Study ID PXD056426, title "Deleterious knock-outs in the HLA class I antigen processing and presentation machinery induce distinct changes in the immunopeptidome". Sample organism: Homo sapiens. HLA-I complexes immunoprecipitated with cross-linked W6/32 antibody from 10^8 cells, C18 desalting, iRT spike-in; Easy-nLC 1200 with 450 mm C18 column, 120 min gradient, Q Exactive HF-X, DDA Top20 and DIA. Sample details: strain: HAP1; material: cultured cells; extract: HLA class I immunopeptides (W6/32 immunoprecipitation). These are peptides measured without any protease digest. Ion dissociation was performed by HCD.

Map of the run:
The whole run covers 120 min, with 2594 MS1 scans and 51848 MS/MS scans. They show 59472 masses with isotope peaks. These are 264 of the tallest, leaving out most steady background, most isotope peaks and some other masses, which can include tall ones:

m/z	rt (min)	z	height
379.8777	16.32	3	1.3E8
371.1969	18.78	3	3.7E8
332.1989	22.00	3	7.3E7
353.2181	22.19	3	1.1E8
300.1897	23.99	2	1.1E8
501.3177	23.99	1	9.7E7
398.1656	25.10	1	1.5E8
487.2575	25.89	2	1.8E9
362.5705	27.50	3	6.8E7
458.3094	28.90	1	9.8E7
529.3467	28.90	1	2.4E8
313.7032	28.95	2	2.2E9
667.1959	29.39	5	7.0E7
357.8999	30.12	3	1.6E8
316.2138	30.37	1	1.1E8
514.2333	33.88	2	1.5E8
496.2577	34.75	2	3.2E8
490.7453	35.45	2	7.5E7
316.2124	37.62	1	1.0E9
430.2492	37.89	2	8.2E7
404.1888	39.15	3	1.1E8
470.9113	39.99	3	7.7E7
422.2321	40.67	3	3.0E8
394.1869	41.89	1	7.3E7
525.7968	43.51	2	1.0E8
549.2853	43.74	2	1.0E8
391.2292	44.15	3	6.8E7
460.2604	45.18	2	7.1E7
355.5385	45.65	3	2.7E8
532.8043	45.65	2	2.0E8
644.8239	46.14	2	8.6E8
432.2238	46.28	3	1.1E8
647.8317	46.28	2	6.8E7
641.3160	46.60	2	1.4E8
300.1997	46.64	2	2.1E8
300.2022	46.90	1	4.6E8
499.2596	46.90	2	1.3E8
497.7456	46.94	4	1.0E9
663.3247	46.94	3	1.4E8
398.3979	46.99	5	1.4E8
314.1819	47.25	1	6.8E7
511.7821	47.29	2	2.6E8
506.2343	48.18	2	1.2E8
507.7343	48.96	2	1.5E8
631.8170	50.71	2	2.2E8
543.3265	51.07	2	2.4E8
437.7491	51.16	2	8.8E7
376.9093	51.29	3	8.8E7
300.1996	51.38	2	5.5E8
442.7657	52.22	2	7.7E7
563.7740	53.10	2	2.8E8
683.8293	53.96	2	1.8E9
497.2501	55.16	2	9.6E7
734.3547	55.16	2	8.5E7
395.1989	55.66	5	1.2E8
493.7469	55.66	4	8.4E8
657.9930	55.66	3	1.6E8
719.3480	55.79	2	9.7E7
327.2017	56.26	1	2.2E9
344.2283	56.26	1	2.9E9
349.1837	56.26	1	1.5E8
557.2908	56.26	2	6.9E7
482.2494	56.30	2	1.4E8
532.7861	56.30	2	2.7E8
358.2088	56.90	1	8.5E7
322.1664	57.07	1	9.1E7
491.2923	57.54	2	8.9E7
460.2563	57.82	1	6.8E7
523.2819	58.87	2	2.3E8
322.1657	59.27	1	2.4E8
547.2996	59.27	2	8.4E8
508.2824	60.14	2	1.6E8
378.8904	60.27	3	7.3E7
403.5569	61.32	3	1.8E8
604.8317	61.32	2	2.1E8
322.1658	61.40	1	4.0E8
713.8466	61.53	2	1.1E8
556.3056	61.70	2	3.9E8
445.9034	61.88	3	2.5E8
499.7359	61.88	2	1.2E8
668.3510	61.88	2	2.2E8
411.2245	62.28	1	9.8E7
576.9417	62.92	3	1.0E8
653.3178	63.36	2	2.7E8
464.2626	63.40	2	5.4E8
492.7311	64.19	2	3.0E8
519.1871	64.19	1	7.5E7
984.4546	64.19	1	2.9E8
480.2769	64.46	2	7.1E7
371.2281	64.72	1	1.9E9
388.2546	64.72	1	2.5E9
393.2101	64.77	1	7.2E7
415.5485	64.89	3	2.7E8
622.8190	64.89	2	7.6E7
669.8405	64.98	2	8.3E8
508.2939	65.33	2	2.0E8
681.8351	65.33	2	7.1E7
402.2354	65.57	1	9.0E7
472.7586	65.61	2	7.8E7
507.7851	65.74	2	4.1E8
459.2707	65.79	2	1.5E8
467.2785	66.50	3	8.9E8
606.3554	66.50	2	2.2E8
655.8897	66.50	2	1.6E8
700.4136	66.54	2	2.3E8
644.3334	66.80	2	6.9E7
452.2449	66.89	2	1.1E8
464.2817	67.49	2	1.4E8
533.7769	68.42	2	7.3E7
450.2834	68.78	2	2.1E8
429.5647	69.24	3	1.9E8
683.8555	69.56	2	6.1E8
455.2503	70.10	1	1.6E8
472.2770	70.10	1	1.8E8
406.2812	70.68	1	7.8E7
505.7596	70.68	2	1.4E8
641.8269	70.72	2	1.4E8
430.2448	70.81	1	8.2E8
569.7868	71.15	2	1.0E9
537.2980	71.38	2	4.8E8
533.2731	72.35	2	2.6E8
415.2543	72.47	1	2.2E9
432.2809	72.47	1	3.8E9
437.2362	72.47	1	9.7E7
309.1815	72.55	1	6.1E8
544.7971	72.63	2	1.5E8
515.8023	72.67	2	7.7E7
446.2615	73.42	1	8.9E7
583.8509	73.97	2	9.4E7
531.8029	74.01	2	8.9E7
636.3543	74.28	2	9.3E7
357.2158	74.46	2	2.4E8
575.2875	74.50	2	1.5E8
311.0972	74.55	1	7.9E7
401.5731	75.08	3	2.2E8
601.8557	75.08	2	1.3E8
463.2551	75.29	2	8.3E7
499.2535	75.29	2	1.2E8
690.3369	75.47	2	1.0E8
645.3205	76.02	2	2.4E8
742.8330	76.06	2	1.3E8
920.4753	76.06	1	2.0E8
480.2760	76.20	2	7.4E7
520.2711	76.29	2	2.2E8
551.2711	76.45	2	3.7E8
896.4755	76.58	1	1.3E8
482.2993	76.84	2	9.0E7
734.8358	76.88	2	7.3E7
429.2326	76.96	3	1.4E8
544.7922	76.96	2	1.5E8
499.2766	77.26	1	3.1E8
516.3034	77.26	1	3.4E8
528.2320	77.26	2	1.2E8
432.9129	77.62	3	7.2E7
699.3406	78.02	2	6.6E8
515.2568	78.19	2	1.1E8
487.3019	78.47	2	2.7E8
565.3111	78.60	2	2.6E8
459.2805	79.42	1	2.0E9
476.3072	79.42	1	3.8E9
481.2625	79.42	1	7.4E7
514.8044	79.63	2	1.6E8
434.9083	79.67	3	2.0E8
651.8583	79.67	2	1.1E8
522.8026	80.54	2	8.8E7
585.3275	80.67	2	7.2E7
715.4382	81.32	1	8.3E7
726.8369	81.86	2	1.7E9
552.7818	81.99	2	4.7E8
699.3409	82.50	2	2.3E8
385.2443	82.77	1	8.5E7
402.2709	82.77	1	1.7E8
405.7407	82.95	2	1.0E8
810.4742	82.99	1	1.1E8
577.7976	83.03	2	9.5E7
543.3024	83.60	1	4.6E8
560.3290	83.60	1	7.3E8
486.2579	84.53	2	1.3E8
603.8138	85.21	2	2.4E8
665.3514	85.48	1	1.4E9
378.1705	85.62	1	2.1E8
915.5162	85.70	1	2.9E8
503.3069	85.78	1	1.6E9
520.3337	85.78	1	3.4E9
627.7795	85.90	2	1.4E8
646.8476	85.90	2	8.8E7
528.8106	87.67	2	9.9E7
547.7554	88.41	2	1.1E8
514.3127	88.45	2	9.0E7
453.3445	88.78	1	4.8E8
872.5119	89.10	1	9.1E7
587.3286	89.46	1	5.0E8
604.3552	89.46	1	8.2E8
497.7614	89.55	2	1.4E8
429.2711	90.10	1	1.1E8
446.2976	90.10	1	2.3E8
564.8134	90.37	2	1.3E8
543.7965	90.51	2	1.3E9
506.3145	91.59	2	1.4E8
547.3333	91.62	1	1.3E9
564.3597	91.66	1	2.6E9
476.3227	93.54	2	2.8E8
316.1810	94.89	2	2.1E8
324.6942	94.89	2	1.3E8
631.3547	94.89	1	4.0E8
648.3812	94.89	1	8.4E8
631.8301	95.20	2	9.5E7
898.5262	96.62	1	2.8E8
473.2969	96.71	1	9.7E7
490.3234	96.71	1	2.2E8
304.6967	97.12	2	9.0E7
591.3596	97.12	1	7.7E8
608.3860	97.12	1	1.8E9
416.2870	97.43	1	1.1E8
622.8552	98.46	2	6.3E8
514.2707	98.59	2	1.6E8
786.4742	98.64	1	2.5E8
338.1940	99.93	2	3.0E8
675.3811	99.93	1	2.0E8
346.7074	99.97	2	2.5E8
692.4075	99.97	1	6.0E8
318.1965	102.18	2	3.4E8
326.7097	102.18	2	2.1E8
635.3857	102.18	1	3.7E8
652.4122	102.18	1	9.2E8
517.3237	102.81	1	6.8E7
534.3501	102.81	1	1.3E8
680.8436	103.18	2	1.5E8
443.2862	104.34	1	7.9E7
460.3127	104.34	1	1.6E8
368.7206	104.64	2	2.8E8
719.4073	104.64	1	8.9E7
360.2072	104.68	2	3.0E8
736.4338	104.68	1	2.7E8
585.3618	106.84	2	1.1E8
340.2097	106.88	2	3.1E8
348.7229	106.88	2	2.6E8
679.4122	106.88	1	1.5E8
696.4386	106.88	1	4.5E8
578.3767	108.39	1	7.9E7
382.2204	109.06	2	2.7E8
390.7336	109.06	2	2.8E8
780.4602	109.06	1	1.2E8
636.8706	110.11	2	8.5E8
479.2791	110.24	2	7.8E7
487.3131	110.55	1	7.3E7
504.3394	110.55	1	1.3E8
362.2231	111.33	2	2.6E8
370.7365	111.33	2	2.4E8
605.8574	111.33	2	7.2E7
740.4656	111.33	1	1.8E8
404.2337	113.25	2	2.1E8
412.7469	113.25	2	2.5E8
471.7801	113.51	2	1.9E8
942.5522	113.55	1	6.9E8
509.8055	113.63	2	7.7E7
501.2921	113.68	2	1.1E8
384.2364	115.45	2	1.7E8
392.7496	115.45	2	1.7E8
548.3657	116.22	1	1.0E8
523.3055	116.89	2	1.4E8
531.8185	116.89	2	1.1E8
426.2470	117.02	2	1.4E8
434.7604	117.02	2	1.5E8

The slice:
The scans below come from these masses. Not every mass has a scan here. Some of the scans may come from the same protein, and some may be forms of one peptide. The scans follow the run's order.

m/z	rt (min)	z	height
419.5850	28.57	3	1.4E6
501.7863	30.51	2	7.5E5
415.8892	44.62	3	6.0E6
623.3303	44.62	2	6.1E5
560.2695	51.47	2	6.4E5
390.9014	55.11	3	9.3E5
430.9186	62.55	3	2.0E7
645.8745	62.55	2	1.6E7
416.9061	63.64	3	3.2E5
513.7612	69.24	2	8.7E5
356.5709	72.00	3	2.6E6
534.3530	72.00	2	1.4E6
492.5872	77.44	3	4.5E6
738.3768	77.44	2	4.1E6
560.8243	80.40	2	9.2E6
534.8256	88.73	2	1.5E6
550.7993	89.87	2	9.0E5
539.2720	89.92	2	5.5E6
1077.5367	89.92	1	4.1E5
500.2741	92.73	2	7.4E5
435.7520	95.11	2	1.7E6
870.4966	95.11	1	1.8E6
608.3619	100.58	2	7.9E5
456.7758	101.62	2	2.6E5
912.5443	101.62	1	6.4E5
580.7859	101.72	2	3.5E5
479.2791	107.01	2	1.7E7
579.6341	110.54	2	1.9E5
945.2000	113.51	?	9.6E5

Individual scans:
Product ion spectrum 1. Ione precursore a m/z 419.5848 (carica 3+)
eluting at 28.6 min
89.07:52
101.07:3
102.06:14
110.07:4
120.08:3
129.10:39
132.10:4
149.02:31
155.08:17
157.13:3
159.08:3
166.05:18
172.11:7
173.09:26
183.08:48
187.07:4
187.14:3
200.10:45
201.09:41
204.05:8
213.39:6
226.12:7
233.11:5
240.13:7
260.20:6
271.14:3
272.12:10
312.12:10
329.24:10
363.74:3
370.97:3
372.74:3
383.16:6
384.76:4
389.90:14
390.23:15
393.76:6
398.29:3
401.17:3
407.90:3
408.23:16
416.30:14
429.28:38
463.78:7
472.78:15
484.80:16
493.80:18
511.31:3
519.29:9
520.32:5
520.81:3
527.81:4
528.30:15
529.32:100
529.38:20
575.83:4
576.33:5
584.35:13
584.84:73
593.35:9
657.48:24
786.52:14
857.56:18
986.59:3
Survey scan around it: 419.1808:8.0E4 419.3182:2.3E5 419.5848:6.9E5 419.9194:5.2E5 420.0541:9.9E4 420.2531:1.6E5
Marked peaks: 132.10 is y1; 260.20 is y2; 416.30 is y3; 529.38 is y4; 657.48 is y5; 329.24 is y5 2+; 786.52 is y6; 393.76 is y6 2+; 857.56 is y7; 429.28 is y7 2+; 986.59 is y8; 493.80 is y8 2+; 529.32 is y9 2+; 593.35 is y10 2+; 200.10 is b2; 271.14 is b3; 398.29 is y3-H2O; 384.76 is y6-H2O 2+; 484.80 is y8-H2O 2+; 520.32 is y9-H2O 2+; 520.81 is y9-NH3 2+; 584.35 is y10-H2O 2+; 584.84 is y10-NH3 2+; 183.08 is b2-NH3; 383.16 is b4-NH3; 172.11 is a2; 173.09 is int(AE-CO); 201.09 is int(AE); 272.12 is int(AEA); 401.17 is int(AEAE); 101.07 is immonium Q; 102.06 is immonium E
Peptide call: AQAEAEKIRKI (0.99)
From: Flotillin-2 (FLOT2, Q14254)

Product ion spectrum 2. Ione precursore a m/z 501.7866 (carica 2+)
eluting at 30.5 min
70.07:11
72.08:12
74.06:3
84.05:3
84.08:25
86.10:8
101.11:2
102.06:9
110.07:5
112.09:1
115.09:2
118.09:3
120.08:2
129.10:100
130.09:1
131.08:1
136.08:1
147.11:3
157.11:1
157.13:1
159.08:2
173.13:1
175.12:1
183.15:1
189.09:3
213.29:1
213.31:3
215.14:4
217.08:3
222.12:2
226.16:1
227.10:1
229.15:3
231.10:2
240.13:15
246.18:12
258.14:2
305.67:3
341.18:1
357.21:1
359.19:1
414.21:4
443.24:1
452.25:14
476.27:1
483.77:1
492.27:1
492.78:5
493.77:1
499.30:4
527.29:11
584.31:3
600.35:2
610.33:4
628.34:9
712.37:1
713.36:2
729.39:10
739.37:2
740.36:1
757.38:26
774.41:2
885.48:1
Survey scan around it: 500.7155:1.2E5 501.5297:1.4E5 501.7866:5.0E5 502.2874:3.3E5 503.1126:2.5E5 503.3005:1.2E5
Marked peaks: 118.09 is y1; 246.18 is y2; 476.27 is y4; 414.21 is b4; 527.29 is b5; 628.34 is b6; 757.38 is b7; 885.48 is b8; 443.24 is b8 2+; 229.15 is y2-NH3; 357.21 is y3-H2O; 610.33 is b6-H2O; 305.67 is b6-H2O 2+; 739.37 is b7-H2O; 740.36 is b7-NH3; 499.30 is a5; 600.35 is a6; 729.39 is a7; 492.78 is prec-H2O 2+; 341.18 is int(TEK-H2O); 359.19 is int(TEK); 72.08 is immonium V; 74.06 is immonium T; 84.05 is immonium E-H2O; 84.08 is immonium K-NH3; 86.10 is immonium L/I; 101.11 is immonium K; 102.06 is immonium E; 112.09 is immonium R-NH3
Peptide call: REAGITEKV (0.99)
From: Triosephosphate isomerase (TPI1, P60174)

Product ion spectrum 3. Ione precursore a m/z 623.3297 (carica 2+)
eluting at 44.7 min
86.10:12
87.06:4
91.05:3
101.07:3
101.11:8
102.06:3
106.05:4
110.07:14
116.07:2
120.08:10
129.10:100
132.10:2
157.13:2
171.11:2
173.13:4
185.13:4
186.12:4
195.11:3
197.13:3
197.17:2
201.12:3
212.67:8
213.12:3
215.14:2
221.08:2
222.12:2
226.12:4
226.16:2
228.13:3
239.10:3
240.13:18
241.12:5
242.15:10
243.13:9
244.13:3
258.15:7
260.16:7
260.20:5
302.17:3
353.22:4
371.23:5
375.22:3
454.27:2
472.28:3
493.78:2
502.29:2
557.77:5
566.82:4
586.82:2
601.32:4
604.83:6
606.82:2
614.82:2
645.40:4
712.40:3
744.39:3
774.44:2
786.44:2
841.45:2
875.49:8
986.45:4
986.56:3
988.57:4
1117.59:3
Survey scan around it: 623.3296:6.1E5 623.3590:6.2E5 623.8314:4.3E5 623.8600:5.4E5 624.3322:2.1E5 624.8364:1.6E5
Marked peaks: 132.10 is y1; 260.20 is y2; 375.22 is y3; 712.40 is y6; 841.45 is y7; 258.15 is b2; 557.77 is b9 2+; 240.13 is b2-H2O; 241.12 is b2-NH3; 101.11 is a1; 614.82 is prec-NH3 2+; 86.10 is immonium L/I; 102.06 is immonium E; 110.07 is immonium H; 120.08 is immonium F
Peptide call: KEFESHLDKL (0.99)
From: N-lysine methyltransferase SMYD2 (SMYD2, Q9NRG4)
Apparently also in the isolation window: KEITEGKTVQI, charge 2, m/z 623.36; its peaks: 260.16 is y2; 371.23 is b3; 472.28 is b4; 601.32 is b5; 645.40 is y6; 774.44 is y7; 786.44 is b7; 875.49 is y8; 988.57 is y9

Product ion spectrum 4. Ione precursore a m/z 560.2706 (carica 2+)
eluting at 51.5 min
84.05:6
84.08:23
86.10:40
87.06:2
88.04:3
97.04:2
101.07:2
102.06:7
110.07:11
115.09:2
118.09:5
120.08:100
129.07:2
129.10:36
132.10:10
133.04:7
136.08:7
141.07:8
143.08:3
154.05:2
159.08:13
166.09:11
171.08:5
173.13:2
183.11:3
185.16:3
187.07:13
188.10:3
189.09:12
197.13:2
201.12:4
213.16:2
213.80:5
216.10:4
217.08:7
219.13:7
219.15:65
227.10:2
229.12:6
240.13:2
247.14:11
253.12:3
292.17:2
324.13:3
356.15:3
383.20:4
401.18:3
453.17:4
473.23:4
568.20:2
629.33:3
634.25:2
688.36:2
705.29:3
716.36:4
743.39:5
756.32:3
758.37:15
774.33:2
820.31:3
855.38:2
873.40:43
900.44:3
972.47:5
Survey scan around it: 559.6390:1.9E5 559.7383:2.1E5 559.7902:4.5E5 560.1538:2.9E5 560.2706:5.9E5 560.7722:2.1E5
Marked peaks: 118.09 is y1; 473.23 is y4; 629.33 is y5; 758.37 is y6; 972.47 is y8; 247.14 is b2; 229.12 is y2-H2O; 855.38 is y7-H2O; 219.15 is a2; 227.10 is int(PE); 356.15 is int(PEE); 383.20 is int(ERP); 401.18 is int(DER); 84.05 is immonium E-H2O; 88.04 is immonium D; 102.06 is immonium E; 120.08 is immonium F
Peptide call: FVDERPEEV (0.99)
From: BUD13 homolog (BUD13, Q9BRD0)

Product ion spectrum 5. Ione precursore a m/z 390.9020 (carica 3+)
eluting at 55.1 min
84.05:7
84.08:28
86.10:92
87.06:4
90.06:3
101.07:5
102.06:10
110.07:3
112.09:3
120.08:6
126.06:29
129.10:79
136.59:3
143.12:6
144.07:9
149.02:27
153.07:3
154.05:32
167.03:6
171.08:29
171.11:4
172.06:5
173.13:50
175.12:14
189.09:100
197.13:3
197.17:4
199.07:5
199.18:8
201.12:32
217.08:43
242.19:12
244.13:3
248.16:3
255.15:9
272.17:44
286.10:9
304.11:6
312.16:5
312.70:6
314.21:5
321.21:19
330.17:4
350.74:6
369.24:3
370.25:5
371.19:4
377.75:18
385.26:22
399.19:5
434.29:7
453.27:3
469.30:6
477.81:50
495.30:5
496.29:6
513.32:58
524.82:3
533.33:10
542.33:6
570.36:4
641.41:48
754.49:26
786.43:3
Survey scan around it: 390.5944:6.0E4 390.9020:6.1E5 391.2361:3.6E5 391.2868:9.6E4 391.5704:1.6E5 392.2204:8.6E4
Marked peaks: 175.12 is y1; 272.17 is y2; 136.59 is y2 2+; 385.26 is y3; 513.32 is y4; 641.41 is y5; 321.21 is y5 2+; 754.49 is y6; 377.75 is y6 2+; 434.29 is y7 2+; 477.81 is y8 2+; 542.33 is y9 2+; 217.08 is b2; 304.11 is b3; 786.43 is b7; 255.15 is y2-NH3; 495.30 is y4-H2O; 496.29 is y4-NH3; 312.70 is y5-NH3 2+; 369.24 is y6-NH3 2+; 469.30 is y8-NH3 2+; 533.33 is y9-H2O 2+; 199.07 is b2-H2O; 286.10 is b3-H2O; 399.19 is b4-H2O; 189.09 is a2; 173.13 is int(SL-CO); 201.12 is int(SL); 242.19 is int(IK); 312.16 is int(ESL-H2O); 314.21 is int(SLI); 330.17 is int(ESL); 370.25 is int(IKQ); 84.05 is immonium E-H2O; 84.08 is immonium K-NH3; 86.10 is immonium L/I; 101.07 is immonium Q; 102.06 is immonium E; 112.09 is immonium R-NH3
Peptide call: SESLIKQIPR (0.99)
From: Large ribosomal subunit protein uL1 (RPL10A, P62906)

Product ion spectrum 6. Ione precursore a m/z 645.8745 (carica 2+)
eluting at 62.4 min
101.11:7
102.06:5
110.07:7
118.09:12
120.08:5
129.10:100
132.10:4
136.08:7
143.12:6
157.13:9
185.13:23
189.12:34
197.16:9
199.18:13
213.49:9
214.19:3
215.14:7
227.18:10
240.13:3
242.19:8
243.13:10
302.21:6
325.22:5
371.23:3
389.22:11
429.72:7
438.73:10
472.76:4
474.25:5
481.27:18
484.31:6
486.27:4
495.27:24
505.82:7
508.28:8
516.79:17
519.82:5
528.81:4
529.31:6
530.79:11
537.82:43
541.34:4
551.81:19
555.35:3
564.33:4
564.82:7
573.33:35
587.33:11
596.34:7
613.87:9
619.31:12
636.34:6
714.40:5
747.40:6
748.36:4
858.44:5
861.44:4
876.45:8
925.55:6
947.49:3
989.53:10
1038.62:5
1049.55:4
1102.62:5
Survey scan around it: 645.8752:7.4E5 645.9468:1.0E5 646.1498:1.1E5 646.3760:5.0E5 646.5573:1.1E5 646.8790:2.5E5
Marked peaks: 118.09 is y1; 189.12 is y2; 302.21 is y3; 1049.55 is y9; 242.19 is b2; 389.22 is b3; 619.31 is b5; 747.40 is b6; 876.45 is b7; 438.73 is b7 2+; 989.53 is b8; 495.27 is b8 2+; 1102.62 is b9; 551.81 is b9 2+; 587.33 is b10 2+; 325.22 is b3-CH4SO; 858.44 is b7-H2O; 429.72 is b7-H2O 2+; 486.27 is b8-H2O 2+; 1038.62 is b9-CH4SO; 101.11 is a1; 214.19 is a2; 613.87 is prec-CH4SO 2+; 371.23 is int(KEL); 484.31 is int(KELL); 102.06 is immonium E
Peptide call: KIM(+15.99)TEKELLAV (0.99)
From: Flotillin-2 (FLOT2, Q14254)

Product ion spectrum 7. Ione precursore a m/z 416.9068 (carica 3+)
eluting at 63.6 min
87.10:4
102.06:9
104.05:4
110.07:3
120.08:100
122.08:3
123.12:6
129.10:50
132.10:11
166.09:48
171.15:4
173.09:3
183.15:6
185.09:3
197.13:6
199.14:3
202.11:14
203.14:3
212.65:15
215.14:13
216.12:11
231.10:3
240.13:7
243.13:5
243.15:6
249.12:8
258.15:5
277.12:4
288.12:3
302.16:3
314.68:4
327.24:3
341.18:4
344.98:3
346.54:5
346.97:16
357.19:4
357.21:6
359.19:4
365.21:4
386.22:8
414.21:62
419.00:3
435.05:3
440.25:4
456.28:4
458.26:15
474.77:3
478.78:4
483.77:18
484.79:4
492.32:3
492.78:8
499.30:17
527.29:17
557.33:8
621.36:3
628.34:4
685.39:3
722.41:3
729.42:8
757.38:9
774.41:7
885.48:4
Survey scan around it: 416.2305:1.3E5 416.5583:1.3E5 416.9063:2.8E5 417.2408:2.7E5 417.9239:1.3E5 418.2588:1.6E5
Against scan 2, this peptide measures about 246.14 Da heavier. The peaks in common include scan 2's b4, b5, b6, b7 and b8. Shifted by that mass: scan 2's y2 to 492.32 (y4 here), y4 to 722.41 (y6 here).
Marked peaks: 166.09 is y1; 492.32 is y4; 621.36 is y5; 722.41 is y6; 357.19 is b3; 414.21 is b4; 527.29 is b5; 628.34 is b6; 314.68 is b6 2+; 757.38 is b7; 885.48 is b8; 492.78 is b9 2+; 483.77 is b9-H2O 2+; 386.22 is a4; 499.30 is a5; 171.15 is int(VV-CO); 197.13 is int(IT-H2O); 199.14 is int(VV); 215.14 is int(IT); 231.10 is int(TE); 240.13 is int(EK-H2O); 258.15 is int(EK); 327.24 is int(KVV); 341.18 is int(TEK-H2O); 357.21 is int(EKV); 359.19 is int(TEK); 456.28 is int(EKVV); 458.26 is int(TEKV); 102.06 is immonium E; 120.08 is immonium F
Peptide call: REAGITEKVVF (0.99)
From: Triosephosphate isomerase (TPI1, P60174)

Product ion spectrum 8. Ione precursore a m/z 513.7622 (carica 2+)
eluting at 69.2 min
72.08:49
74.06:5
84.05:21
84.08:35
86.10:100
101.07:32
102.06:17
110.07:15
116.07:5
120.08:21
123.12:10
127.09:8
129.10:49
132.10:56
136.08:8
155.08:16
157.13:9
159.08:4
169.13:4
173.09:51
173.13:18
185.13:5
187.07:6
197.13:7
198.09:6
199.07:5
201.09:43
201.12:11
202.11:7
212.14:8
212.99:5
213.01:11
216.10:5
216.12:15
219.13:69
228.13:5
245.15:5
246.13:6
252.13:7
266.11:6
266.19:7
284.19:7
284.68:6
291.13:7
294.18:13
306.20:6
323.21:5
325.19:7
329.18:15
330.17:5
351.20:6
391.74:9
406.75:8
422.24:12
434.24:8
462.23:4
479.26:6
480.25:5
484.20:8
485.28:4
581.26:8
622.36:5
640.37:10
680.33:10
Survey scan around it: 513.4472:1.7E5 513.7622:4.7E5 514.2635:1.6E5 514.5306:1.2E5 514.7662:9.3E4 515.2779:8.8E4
Marked peaks: 132.10 is y1; 219.13 is y2; 640.37 is y6; 201.09 is b2; 484.20 is b5; 581.26 is b6; 680.33 is b7; 201.12 is y2-H2O; 329.18 is y3-H2O; 330.17 is y3-NH3; 622.36 is y6-H2O; 173.09 is a2; 127.09 is int(GP-CO); 155.08 is int(GP); 159.08 is int(EG-CO); 169.13 is int(PV-CO); 187.07 is int(EG); 197.13 is int(PV); 198.09 is int(QS-H2O); 216.10 is int(QS); 228.13 is int(VQ); 252.13 is int(GPP); 294.18 is int(PPV); 325.19 is int(PVQ); 351.20 is int(GPPV); 422.24 is int(PPVQ); 72.08 is immonium V; 84.05 is immonium E-H2O; 86.10 is immonium L/I; 101.07 is immonium Q; 102.06 is immonium E
Peptide call: AEEGPPVQSL (0.99)
From: HCLS1-binding protein 3 (HS1BP3, Q53T59)

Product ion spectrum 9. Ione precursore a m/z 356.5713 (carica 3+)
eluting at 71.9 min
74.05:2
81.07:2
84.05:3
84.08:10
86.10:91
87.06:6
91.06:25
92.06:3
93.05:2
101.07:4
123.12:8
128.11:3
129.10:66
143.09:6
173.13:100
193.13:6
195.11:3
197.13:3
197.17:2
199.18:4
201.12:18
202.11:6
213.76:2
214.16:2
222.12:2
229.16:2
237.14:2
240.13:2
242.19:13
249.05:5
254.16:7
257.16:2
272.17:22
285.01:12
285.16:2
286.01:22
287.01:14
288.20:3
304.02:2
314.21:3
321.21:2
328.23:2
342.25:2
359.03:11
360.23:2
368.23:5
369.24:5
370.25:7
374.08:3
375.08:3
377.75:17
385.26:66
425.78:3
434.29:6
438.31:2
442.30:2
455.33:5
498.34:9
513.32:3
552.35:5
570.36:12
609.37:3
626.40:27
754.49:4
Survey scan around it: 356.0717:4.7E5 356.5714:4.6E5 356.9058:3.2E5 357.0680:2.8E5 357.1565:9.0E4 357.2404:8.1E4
Marked peaks: 288.20 is y2; 385.26 is y3; 193.13 is y3 2+; 498.34 is y4; 626.40 is y5; 754.49 is y6; 377.75 is y6 2+; 434.29 is y7 2+; 201.12 is b2; 314.21 is b3; 442.30 is b4; 570.36 is b5; 368.23 is y3-NH3; 609.37 is y5-NH3; 369.24 is y6-NH3 2+; 425.78 is y7-NH3 2+; 552.35 is b5-H2O; 173.13 is a2; 242.19 is int(IK); 254.16 is int(PR); 257.16 is int(KQ); 370.25 is int(IKQ); 84.05 is immonium Q-NH3; 84.08 is immonium K-NH3; 86.10 is immonium L/I; 101.07 is immonium Q
Peptide call: SLIKQIPRI (0.99)
From: Large ribosomal subunit protein uL1 (RPL10A, P62906)

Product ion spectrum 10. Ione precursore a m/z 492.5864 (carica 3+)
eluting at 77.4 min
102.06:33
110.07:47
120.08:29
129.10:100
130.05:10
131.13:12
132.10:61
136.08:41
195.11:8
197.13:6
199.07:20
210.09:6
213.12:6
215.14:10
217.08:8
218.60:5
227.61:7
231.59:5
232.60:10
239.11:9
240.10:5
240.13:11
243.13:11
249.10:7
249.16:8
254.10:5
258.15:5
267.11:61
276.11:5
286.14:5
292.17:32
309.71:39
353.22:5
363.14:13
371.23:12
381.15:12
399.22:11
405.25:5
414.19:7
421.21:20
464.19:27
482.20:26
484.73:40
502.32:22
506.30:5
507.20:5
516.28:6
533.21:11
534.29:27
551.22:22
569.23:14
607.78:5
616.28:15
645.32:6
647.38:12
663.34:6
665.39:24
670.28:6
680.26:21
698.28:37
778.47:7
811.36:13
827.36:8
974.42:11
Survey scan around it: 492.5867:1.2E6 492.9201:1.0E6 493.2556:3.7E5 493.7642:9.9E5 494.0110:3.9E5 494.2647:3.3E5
Marked peaks: 132.10 is y1; 502.32 is y4; 665.39 is y5; 778.47 is y6; 267.11 is b2; 381.15 is b3; 482.20 is b4; 569.23 is b5; 698.28 is b6; 811.36 is b7; 974.42 is b8; 616.28 is b10 2+; 647.38 is y5-H2O; 249.10 is b2-H2O; 363.14 is b3-H2O; 464.19 is b4-H2O; 232.60 is b4-H2O 2+; 551.22 is b5-H2O; 276.11 is b5-H2O 2+; 680.26 is b6-H2O; 239.11 is a2; 670.28 is a6; 199.07 is int(SE-H2O); 215.14 is int(EL-CO); 217.08 is int(SE); 240.13 is int(KE-H2O); 243.13 is int(EL); 258.15 is int(KE); 292.17 is int(YK); 353.22 is int(KEL-H2O); 371.23 is int(KEL); 405.25 is int(LYK); 421.21 is int(YKE); 534.29 is int(ELYK); 102.06 is immonium E; 110.07 is immonium H; 136.08 is immonium Y
Peptide call: HENTSELYKELL (0.99)
From: Abnormal spindle-like microcephaly-associated protein (ASPM, Q8IZT6)

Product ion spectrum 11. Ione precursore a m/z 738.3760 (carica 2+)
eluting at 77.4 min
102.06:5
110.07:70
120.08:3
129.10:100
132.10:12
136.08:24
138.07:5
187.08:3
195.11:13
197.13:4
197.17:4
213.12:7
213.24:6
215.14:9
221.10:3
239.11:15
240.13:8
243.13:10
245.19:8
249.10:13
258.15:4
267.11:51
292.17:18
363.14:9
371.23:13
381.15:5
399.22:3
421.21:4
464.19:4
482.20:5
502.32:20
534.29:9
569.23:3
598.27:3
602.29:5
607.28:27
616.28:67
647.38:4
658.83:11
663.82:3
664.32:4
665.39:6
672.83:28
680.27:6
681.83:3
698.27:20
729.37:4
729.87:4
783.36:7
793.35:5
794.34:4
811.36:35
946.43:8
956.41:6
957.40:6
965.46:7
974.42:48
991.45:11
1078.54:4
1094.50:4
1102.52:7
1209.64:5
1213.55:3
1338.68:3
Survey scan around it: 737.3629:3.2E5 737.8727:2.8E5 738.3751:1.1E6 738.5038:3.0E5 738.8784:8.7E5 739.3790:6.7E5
Same neutral mass as scan 10, at another charge and at about the same time. The peaks in common include that scan's b5, b6, b7, b8, b10 2+, y1, y4 and y5.
Marked peaks: 132.10 is y1; 245.19 is y2; 502.32 is y4; 665.39 is y5; 1209.64 is y10; 1338.68 is y11; 267.11 is b2; 381.15 is b3; 482.20 is b4; 569.23 is b5; 698.27 is b6; 811.36 is b7; 974.42 is b8; 1102.52 is b9; 616.28 is b10 2+; 672.83 is b11 2+; 647.38 is y5-H2O; 249.10 is b2-H2O; 363.14 is b3-H2O; 464.19 is b4-H2O; 680.27 is b6-H2O; 793.35 is b7-H2O; 794.34 is b7-NH3; 956.41 is b8-H2O; 957.40 is b8-NH3; 1213.55 is b10-H2O; 607.28 is b10-H2O 2+; 663.82 is b11-H2O 2+; 664.32 is b11-NH3 2+; 239.11 is a2; 783.36 is a7; 946.43 is a8; 729.37 is prec-H2O 2+; 729.87 is prec-NH3 2+; 215.14 is int(EL-CO); 240.13 is int(KE-H2O); 243.13 is int(EL); 258.15 is int(KE); 292.17 is int(YK); 371.23 is int(KEL); 421.21 is int(YKE); 534.29 is int(ELYK); 102.06 is immonium E; 110.07 is immonium H; 136.08 is immonium Y
Peptide call: HENTSELYKELL (0.99)
From: Abnormal spindle-like microcephaly-associated protein (ASPM, Q8IZT6)

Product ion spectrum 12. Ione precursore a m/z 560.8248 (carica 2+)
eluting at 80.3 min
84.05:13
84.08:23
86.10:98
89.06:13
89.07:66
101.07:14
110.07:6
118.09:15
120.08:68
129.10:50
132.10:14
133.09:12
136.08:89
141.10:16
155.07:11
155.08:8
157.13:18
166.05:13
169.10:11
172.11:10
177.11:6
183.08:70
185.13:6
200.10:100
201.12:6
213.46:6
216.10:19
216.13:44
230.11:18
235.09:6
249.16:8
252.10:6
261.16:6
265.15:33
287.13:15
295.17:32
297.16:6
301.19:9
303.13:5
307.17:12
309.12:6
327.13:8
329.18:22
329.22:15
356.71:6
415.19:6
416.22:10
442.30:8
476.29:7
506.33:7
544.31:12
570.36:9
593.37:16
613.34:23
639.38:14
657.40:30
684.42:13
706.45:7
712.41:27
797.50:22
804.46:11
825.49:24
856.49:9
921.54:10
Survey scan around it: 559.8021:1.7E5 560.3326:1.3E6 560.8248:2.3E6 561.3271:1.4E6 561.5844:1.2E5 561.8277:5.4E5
Marked peaks: 118.09 is y1; 265.15 is y2; 506.33 is y4; 593.37 is y5; 706.45 is y6; 921.54 is y9; 200.10 is b2; 287.13 is b3; 415.19 is b5; 856.49 is b9; 183.08 is b2-NH3; 327.13 is b4-NH3; 172.11 is a2; 216.10 is int(SGA); 329.18 is int(SGAI); 329.22 is int(ISK); 442.30 is int(ISKI); 476.29 is int(SKIF); 84.05 is immonium Q-NH3; 84.08 is immonium K-NH3; 86.10 is immonium L/I; 101.07 is immonium Q; 120.08 is immonium F
Peptide call: AQSGAISKIFV (0.99)
From: Abnormal spindle-like microcephaly-associated protein (ASPM, Q8IZT6)

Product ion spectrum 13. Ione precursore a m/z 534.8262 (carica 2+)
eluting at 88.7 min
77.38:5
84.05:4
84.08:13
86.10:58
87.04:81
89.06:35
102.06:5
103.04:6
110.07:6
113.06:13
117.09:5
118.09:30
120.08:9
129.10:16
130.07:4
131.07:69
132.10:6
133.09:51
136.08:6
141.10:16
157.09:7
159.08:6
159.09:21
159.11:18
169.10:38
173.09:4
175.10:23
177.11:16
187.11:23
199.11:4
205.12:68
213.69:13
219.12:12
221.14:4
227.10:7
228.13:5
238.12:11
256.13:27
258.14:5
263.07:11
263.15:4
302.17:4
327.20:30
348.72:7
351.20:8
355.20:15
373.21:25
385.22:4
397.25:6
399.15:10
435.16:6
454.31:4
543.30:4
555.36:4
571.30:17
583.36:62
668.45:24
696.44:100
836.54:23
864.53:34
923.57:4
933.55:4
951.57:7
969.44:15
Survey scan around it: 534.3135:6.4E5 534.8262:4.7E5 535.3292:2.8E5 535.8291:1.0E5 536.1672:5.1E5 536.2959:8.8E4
Marked peaks: 118.09 is y1; 205.12 is y2; 373.21 is y4; 454.31 is b4; 583.36 is b5; 696.44 is b6; 348.72 is b6 2+; 397.25 is b7 2+; 864.53 is b8; 951.57 is b9; 187.11 is y2-H2O; 258.14 is y3-H2O; 355.20 is y4-H2O; 933.55 is b9-H2O; 555.36 is a5; 668.45 is a6; 836.54 is a8; 923.57 is a9; 238.12 is int(PAS-H2O); 256.13 is int(PAS); 84.05 is immonium E-H2O; 86.10 is immonium L/I; 102.06 is immonium E
Peptide call: RLLAELPASV (0.99)
From: Flotillin-2 (FLOT2, Q14254)

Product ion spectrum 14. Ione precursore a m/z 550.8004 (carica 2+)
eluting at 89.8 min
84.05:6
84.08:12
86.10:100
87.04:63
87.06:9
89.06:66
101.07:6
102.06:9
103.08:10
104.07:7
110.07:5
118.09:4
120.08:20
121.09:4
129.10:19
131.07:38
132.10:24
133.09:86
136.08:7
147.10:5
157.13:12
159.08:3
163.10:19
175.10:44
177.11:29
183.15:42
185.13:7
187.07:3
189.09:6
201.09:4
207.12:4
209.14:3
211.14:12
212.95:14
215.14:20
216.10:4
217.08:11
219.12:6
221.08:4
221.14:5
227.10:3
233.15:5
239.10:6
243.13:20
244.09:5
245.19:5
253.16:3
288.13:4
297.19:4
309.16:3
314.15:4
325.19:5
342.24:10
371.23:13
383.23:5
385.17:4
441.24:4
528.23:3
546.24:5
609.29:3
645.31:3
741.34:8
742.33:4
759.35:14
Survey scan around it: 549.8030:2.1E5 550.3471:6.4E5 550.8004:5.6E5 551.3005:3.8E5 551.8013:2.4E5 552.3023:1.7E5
Marked peaks: 132.10 is y1; 245.19 is y2; 342.24 is y3; 243.13 is b2; 546.24 is b5; 645.31 is b6; 759.35 is b7; 528.23 is b5-H2O; 741.34 is b7-H2O; 742.33 is b7-NH3; 215.14 is a2; 325.19 is int(NPI); 84.05 is immonium E-H2O; 86.10 is immonium L/I; 87.06 is immonium N; 102.06 is immonium E
Peptide call: LESESVNPIL (0.99)
From: Abnormal spindle-like microcephaly-associated protein (ASPM, Q8IZT6)

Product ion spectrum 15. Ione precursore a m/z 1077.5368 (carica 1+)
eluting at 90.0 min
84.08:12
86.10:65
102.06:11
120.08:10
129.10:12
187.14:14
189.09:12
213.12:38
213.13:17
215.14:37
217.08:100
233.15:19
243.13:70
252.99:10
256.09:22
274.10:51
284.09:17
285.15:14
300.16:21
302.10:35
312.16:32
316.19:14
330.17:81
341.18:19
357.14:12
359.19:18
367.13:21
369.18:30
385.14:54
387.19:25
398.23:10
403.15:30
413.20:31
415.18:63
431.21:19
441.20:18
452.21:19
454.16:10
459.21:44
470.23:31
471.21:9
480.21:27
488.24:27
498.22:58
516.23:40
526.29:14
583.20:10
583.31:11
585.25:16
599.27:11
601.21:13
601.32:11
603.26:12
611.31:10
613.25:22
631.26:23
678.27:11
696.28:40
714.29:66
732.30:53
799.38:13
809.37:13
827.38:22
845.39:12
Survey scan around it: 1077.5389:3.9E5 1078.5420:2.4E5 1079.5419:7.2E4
Marked peaks: 233.15 is y2; 217.08 is b2; 330.17 is b3; 459.21 is b4; 516.23 is b5; 631.26 is b6; 732.30 is b7; 845.39 is b8; 215.14 is y2-H2O; 601.32 is y6-H2O; 498.22 is b5-H2O; 613.25 is b6-H2O; 714.29 is b7-H2O; 827.38 is b8-H2O; 189.09 is a2; 431.21 is a4; 488.24 is a5; 603.26 is a6; 256.09 is int(GDT-H2O); 274.10 is int(GDT); 284.09 is int(EGD-H2O); 300.16 is int(LEG); 302.10 is int(EGD); 316.19 is int(TIT); 387.19 is int(GDTI); 403.15 is int(EGDT); 415.18 is int(LEGD); 86.10 is immonium L/I; 102.06 is immonium E
Peptide call: SELEGDTITL (0.99)
From: Serine/threonine-protein kinase MARK2 (MARK2, Q7KZI7)

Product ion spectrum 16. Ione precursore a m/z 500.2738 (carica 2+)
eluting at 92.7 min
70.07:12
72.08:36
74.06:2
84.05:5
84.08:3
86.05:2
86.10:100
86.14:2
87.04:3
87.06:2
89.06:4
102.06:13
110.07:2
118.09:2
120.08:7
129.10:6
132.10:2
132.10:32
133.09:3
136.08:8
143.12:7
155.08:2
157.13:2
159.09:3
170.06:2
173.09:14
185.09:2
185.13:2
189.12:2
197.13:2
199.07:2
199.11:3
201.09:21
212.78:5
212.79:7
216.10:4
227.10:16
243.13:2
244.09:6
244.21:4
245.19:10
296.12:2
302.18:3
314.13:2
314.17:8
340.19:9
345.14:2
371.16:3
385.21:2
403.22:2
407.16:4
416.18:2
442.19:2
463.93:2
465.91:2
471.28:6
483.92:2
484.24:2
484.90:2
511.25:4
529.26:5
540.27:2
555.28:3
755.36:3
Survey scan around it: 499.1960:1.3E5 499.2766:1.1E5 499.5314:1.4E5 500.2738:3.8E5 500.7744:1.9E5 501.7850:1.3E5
Marked peaks: 132.10 is y1; 245.19 is y2; 471.28 is y4; 201.09 is b2; 314.17 is b3; 385.21 is b4; 529.26 is b6; 755.36 is b8; 511.25 is b6-H2O; 173.09 is a2; 157.13 is int(LA-CO); 185.09 is int(SP); 185.13 is int(LA); 199.11 is int(PE-CO); 216.10 is int(AGS); 227.10 is int(PE); 243.13 is int(EL); 296.12 is int(SPE-H2O); 314.13 is int(SPE); 340.19 is int(PEL); 371.16 is int(GSPE); 70.07 is immonium P; 84.05 is immonium E-H2O; 86.10 is immonium L/I; 102.06 is immonium E
Peptide call: AELAGSPELL (0.99)
From: HCLS1-binding protein 3 (HS1BP3, Q53T59)

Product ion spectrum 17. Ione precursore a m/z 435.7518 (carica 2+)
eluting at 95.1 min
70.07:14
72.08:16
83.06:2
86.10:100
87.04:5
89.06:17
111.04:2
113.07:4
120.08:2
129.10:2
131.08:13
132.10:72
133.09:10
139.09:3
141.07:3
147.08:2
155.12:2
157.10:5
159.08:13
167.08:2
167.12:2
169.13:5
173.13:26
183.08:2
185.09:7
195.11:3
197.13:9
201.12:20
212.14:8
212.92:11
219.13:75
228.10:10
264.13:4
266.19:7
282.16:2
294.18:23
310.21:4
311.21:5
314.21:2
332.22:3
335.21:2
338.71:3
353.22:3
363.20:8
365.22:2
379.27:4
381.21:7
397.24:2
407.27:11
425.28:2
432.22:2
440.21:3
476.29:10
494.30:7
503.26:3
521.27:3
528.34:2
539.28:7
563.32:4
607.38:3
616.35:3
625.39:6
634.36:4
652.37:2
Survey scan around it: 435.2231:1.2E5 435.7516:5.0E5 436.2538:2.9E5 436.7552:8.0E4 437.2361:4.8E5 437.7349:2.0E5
Marked peaks: 132.10 is y1; 219.13 is y2; 332.22 is y3; 528.34 is y5; 625.39 is y6; 159.08 is b2; 440.21 is b5; 539.28 is b6; 652.37 is b7; 201.12 is y2-H2O; 314.21 is y3-H2O; 607.38 is y6-H2O; 141.07 is b2-H2O; 228.10 is b3-H2O; 521.27 is b6-H2O; 634.36 is b7-H2O; 131.08 is a2; 157.10 is int(SP-CO); 167.08 is int(SP-H2O); 167.12 is int(PP-CO); 169.13 is int(PV-CO); 185.09 is int(SP); 195.11 is int(PP); 197.13 is int(PV); 294.18 is int(PPV); 310.21 is int(PVL); 381.21 is int(SPPV); 397.24 is int(PVLS); 407.27 is int(PPVL); 494.30 is int(PPVLS); 70.07 is immonium P; 72.08 is immonium V; 86.10 is immonium L/I
Peptide call: ASSPPVLSL (0.99)
From: Abnormal spindle-like microcephaly-associated protein (ASPM, Q8IZT6)

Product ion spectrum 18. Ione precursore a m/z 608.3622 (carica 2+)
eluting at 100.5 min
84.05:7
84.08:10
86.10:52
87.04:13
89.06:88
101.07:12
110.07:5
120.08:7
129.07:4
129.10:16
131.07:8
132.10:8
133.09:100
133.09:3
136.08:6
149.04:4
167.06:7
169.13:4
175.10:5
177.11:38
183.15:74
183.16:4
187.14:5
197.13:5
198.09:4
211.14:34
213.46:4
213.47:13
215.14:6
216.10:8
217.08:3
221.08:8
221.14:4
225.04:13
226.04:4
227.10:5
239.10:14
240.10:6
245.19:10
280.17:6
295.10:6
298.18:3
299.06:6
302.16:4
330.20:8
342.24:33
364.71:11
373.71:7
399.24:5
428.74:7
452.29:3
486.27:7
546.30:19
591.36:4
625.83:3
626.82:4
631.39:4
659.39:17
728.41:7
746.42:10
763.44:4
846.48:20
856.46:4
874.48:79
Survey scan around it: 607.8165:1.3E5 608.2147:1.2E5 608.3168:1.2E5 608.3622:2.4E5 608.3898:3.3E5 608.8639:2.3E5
Marked peaks: 132.10 is y1; 245.19 is y2; 342.24 is y3; 399.24 is b3; 546.30 is b4; 659.39 is b5; 330.20 is b5 2+; 746.42 is b6; 373.71 is b6 2+; 874.48 is b7; 486.27 is b8 2+; 452.29 is y4-H2O; 728.41 is b6-H2O; 364.71 is b6-H2O 2+; 856.46 is b7-H2O; 428.74 is b7-H2O 2+; 631.39 is a5; 846.48 is a7; 84.05 is immonium E-H2O; 86.10 is immonium L/I; 101.07 is immonium Q; 120.08 is immonium F
Peptide call: REIFLSQPIL (0.99)
From: Serine/threonine-protein phosphatase PP1-alpha catalytic subunit (PPP1CA, P62136) (or a close relative)

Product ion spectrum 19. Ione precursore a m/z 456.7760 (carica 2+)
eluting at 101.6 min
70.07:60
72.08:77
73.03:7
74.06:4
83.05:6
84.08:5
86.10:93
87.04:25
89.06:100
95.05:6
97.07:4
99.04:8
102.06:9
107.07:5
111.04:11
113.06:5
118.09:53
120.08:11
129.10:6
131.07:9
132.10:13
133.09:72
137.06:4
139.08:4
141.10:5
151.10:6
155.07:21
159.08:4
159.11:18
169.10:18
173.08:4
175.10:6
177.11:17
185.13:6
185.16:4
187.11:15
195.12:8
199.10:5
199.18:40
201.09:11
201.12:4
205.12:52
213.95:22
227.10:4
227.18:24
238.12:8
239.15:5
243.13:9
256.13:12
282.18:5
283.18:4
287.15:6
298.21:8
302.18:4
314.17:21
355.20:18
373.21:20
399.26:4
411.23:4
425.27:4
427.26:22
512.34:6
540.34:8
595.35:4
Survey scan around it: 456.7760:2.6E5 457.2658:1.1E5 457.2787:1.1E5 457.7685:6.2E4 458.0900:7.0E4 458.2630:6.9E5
Compared with scan 13, the neutral mass is about 156.10 Da lighter. Shared peaks include scan 13's y1, y2 and y4. Shifted by that mass: scan 13's b4 to 298.21 (b3 here), b5 to 427.26 (b4 here), b6 to 540.34 (b5 here).
Marked peaks: 118.09 is y1; 205.12 is y2; 373.21 is y4; 227.18 is b2; 298.21 is b3; 427.26 is b4; 540.34 is b5; 187.11 is y2-H2O; 355.20 is y4-H2O; 199.18 is a2; 399.26 is a4; 512.34 is a5; 141.10 is int(PA-CO); 159.08 is int(AS); 169.10 is int(PA); 185.13 is int(LA); 201.09 is int(AE); 238.12 is int(PAS-H2O); 243.13 is int(EL); 256.13 is int(PAS); 282.18 is int(LPA); 314.17 is int(LAE); 411.23 is int(AELP); 70.07 is immonium P; 72.08 is immonium V; 86.10 is immonium L/I; 102.06 is immonium E
Peptide call: LLAELPASV (0.99)
From: Flotillin-2 (FLOT2, Q14254)

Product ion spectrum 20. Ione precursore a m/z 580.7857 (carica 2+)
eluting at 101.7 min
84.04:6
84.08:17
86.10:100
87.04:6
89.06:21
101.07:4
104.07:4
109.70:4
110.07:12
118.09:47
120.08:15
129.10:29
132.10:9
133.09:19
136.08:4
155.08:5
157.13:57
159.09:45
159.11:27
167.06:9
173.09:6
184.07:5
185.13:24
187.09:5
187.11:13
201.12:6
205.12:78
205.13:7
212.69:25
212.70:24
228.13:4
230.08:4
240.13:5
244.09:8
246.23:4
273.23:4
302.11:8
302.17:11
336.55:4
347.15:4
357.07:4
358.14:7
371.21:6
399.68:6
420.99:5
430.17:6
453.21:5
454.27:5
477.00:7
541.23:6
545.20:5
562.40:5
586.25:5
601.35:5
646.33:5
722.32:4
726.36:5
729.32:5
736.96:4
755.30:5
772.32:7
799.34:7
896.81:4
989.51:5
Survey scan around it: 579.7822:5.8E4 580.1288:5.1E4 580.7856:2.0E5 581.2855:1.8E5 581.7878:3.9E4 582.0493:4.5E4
Marked peaks: 118.09 is y1; 205.12 is y2; 185.13 is b2; 371.21 is b3; 729.32 is b6; 187.11 is y2-H2O; 157.13 is a2; 201.12 is int(LS); 228.13 is int(NL); 230.08 is int(DN); 244.09 is int(DQ); 302.11 is int(WD); 358.14 is int(QDN); 430.17 is int(WDQ); 545.20 is int(WDQD); 84.04 is immonium Q-NH3; 86.10 is immonium L/I; 101.07 is immonium Q; 159.09 is immonium W
Peptide call: ALWDQDNLSV (0.98)
From: Coronin-2A (CORO2A, Q92828)

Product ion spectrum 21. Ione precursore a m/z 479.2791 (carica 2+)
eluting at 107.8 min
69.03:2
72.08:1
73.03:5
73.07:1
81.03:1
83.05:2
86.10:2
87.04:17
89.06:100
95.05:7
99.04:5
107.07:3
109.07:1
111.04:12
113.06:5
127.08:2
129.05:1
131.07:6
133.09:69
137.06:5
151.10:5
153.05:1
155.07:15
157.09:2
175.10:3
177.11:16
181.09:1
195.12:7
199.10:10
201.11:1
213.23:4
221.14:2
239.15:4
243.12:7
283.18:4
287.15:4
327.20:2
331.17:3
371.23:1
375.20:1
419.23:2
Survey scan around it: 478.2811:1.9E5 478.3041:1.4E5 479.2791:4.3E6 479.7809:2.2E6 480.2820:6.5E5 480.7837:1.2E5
Marked peaks: -
Peptide call: no confident match

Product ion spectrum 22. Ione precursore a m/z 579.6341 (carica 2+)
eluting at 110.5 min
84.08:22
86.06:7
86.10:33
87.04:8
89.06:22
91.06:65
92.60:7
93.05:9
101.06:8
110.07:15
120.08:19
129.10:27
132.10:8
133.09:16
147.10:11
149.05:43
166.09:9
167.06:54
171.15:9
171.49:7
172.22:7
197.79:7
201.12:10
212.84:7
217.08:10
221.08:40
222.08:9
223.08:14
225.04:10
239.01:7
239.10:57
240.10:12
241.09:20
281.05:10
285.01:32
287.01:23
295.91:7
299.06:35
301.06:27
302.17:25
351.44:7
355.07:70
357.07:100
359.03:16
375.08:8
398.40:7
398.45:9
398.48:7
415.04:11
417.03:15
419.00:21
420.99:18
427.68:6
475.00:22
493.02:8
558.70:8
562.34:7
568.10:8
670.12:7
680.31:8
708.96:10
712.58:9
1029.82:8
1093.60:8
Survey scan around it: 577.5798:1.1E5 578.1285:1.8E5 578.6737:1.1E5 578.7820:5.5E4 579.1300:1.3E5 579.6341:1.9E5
Marked peaks: -
Peptide call: unidentified

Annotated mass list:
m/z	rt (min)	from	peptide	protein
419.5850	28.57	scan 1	AQAEAEKIRKI	FLOT2
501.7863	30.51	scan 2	REAGITEKV	TPI1
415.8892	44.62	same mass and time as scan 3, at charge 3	KEFESHLDKL	SMYD2
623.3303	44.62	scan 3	KEFESHLDKL	SMYD2
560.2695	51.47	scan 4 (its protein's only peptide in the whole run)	FVDERPEEV	BUD13 (rests on one peptide)
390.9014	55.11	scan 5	SESLIKQIPR	RPL10A
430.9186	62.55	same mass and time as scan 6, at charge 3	KIM(+15.99)TEKELLAV	FLOT2
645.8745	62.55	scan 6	KIM(+15.99)TEKELLAV	FLOT2
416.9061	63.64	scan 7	REAGITEKVVF	TPI1
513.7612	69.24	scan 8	AEEGPPVQSL	HS1BP3
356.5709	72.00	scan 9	SLIKQIPRI	RPL10A
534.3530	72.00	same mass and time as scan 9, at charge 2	SLIKQIPRI	RPL10A
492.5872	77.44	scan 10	HENTSELYKELL	ASPM
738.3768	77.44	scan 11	HENTSELYKELL	ASPM
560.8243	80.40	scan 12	AQSGAISKIFV	ASPM
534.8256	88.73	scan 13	RLLAELPASV	FLOT2
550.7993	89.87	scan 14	LESESVNPIL	ASPM
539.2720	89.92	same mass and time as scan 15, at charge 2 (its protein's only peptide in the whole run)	SELEGDTITL	MARK2 (rests on one peptide)
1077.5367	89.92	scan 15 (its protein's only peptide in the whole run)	SELEGDTITL	MARK2 (rests on one peptide)
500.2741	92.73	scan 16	AELAGSPELL	HS1BP3
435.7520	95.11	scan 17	ASSPPVLSL	ASPM
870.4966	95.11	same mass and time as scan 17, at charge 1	ASSPPVLSL	ASPM
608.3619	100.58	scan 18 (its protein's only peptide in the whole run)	REIFLSQPIL	PPP1CA (or a close relative) (rests on one peptide)
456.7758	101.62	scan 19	LLAELPASV	FLOT2
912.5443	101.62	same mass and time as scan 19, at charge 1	LLAELPASV	FLOT2
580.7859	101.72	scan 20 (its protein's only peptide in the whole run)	ALWDQDNLSV	CORO2A (rests on one peptide)
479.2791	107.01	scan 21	probably an ethoxylated polymer, in a series 44.026 Da apart in neutral mass	-
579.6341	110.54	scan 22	unknown	-
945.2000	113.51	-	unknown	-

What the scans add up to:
- Scans 1, 6, 13 and 19: 4 peptides of Flotillin-2 (FLOT2, Q14254). These scans cover residues 76-86, 312-322 and 397-406 of its 428 residues.
- Scans 2 and 7: 2 peptides of Triosephosphate isomerase (TPI1, P60174). These scans cover residues 135-145 of its 249 residues.
- Scans 5 and 9: 2 peptides of Large ribosomal subunit protein uL1 (RPL10A, P62906). These scans cover residues 113-123 of its 217 residues.
- Scans 8 and 16: 2 peptides of HCLS1-binding protein 3 (HS1BP3, Q53T59). These scans cover residues 123-132 and 177-186 of its 392 residues.
- Scans 10, 11, 12, 14 and 17: 4 peptides of Abnormal spindle-like microcephaly-associated protein (ASPM, Q8IZT6). These scans cover residues 33-41, 382-391, 1199-1210 and 3291-3301 of its 3477 residues.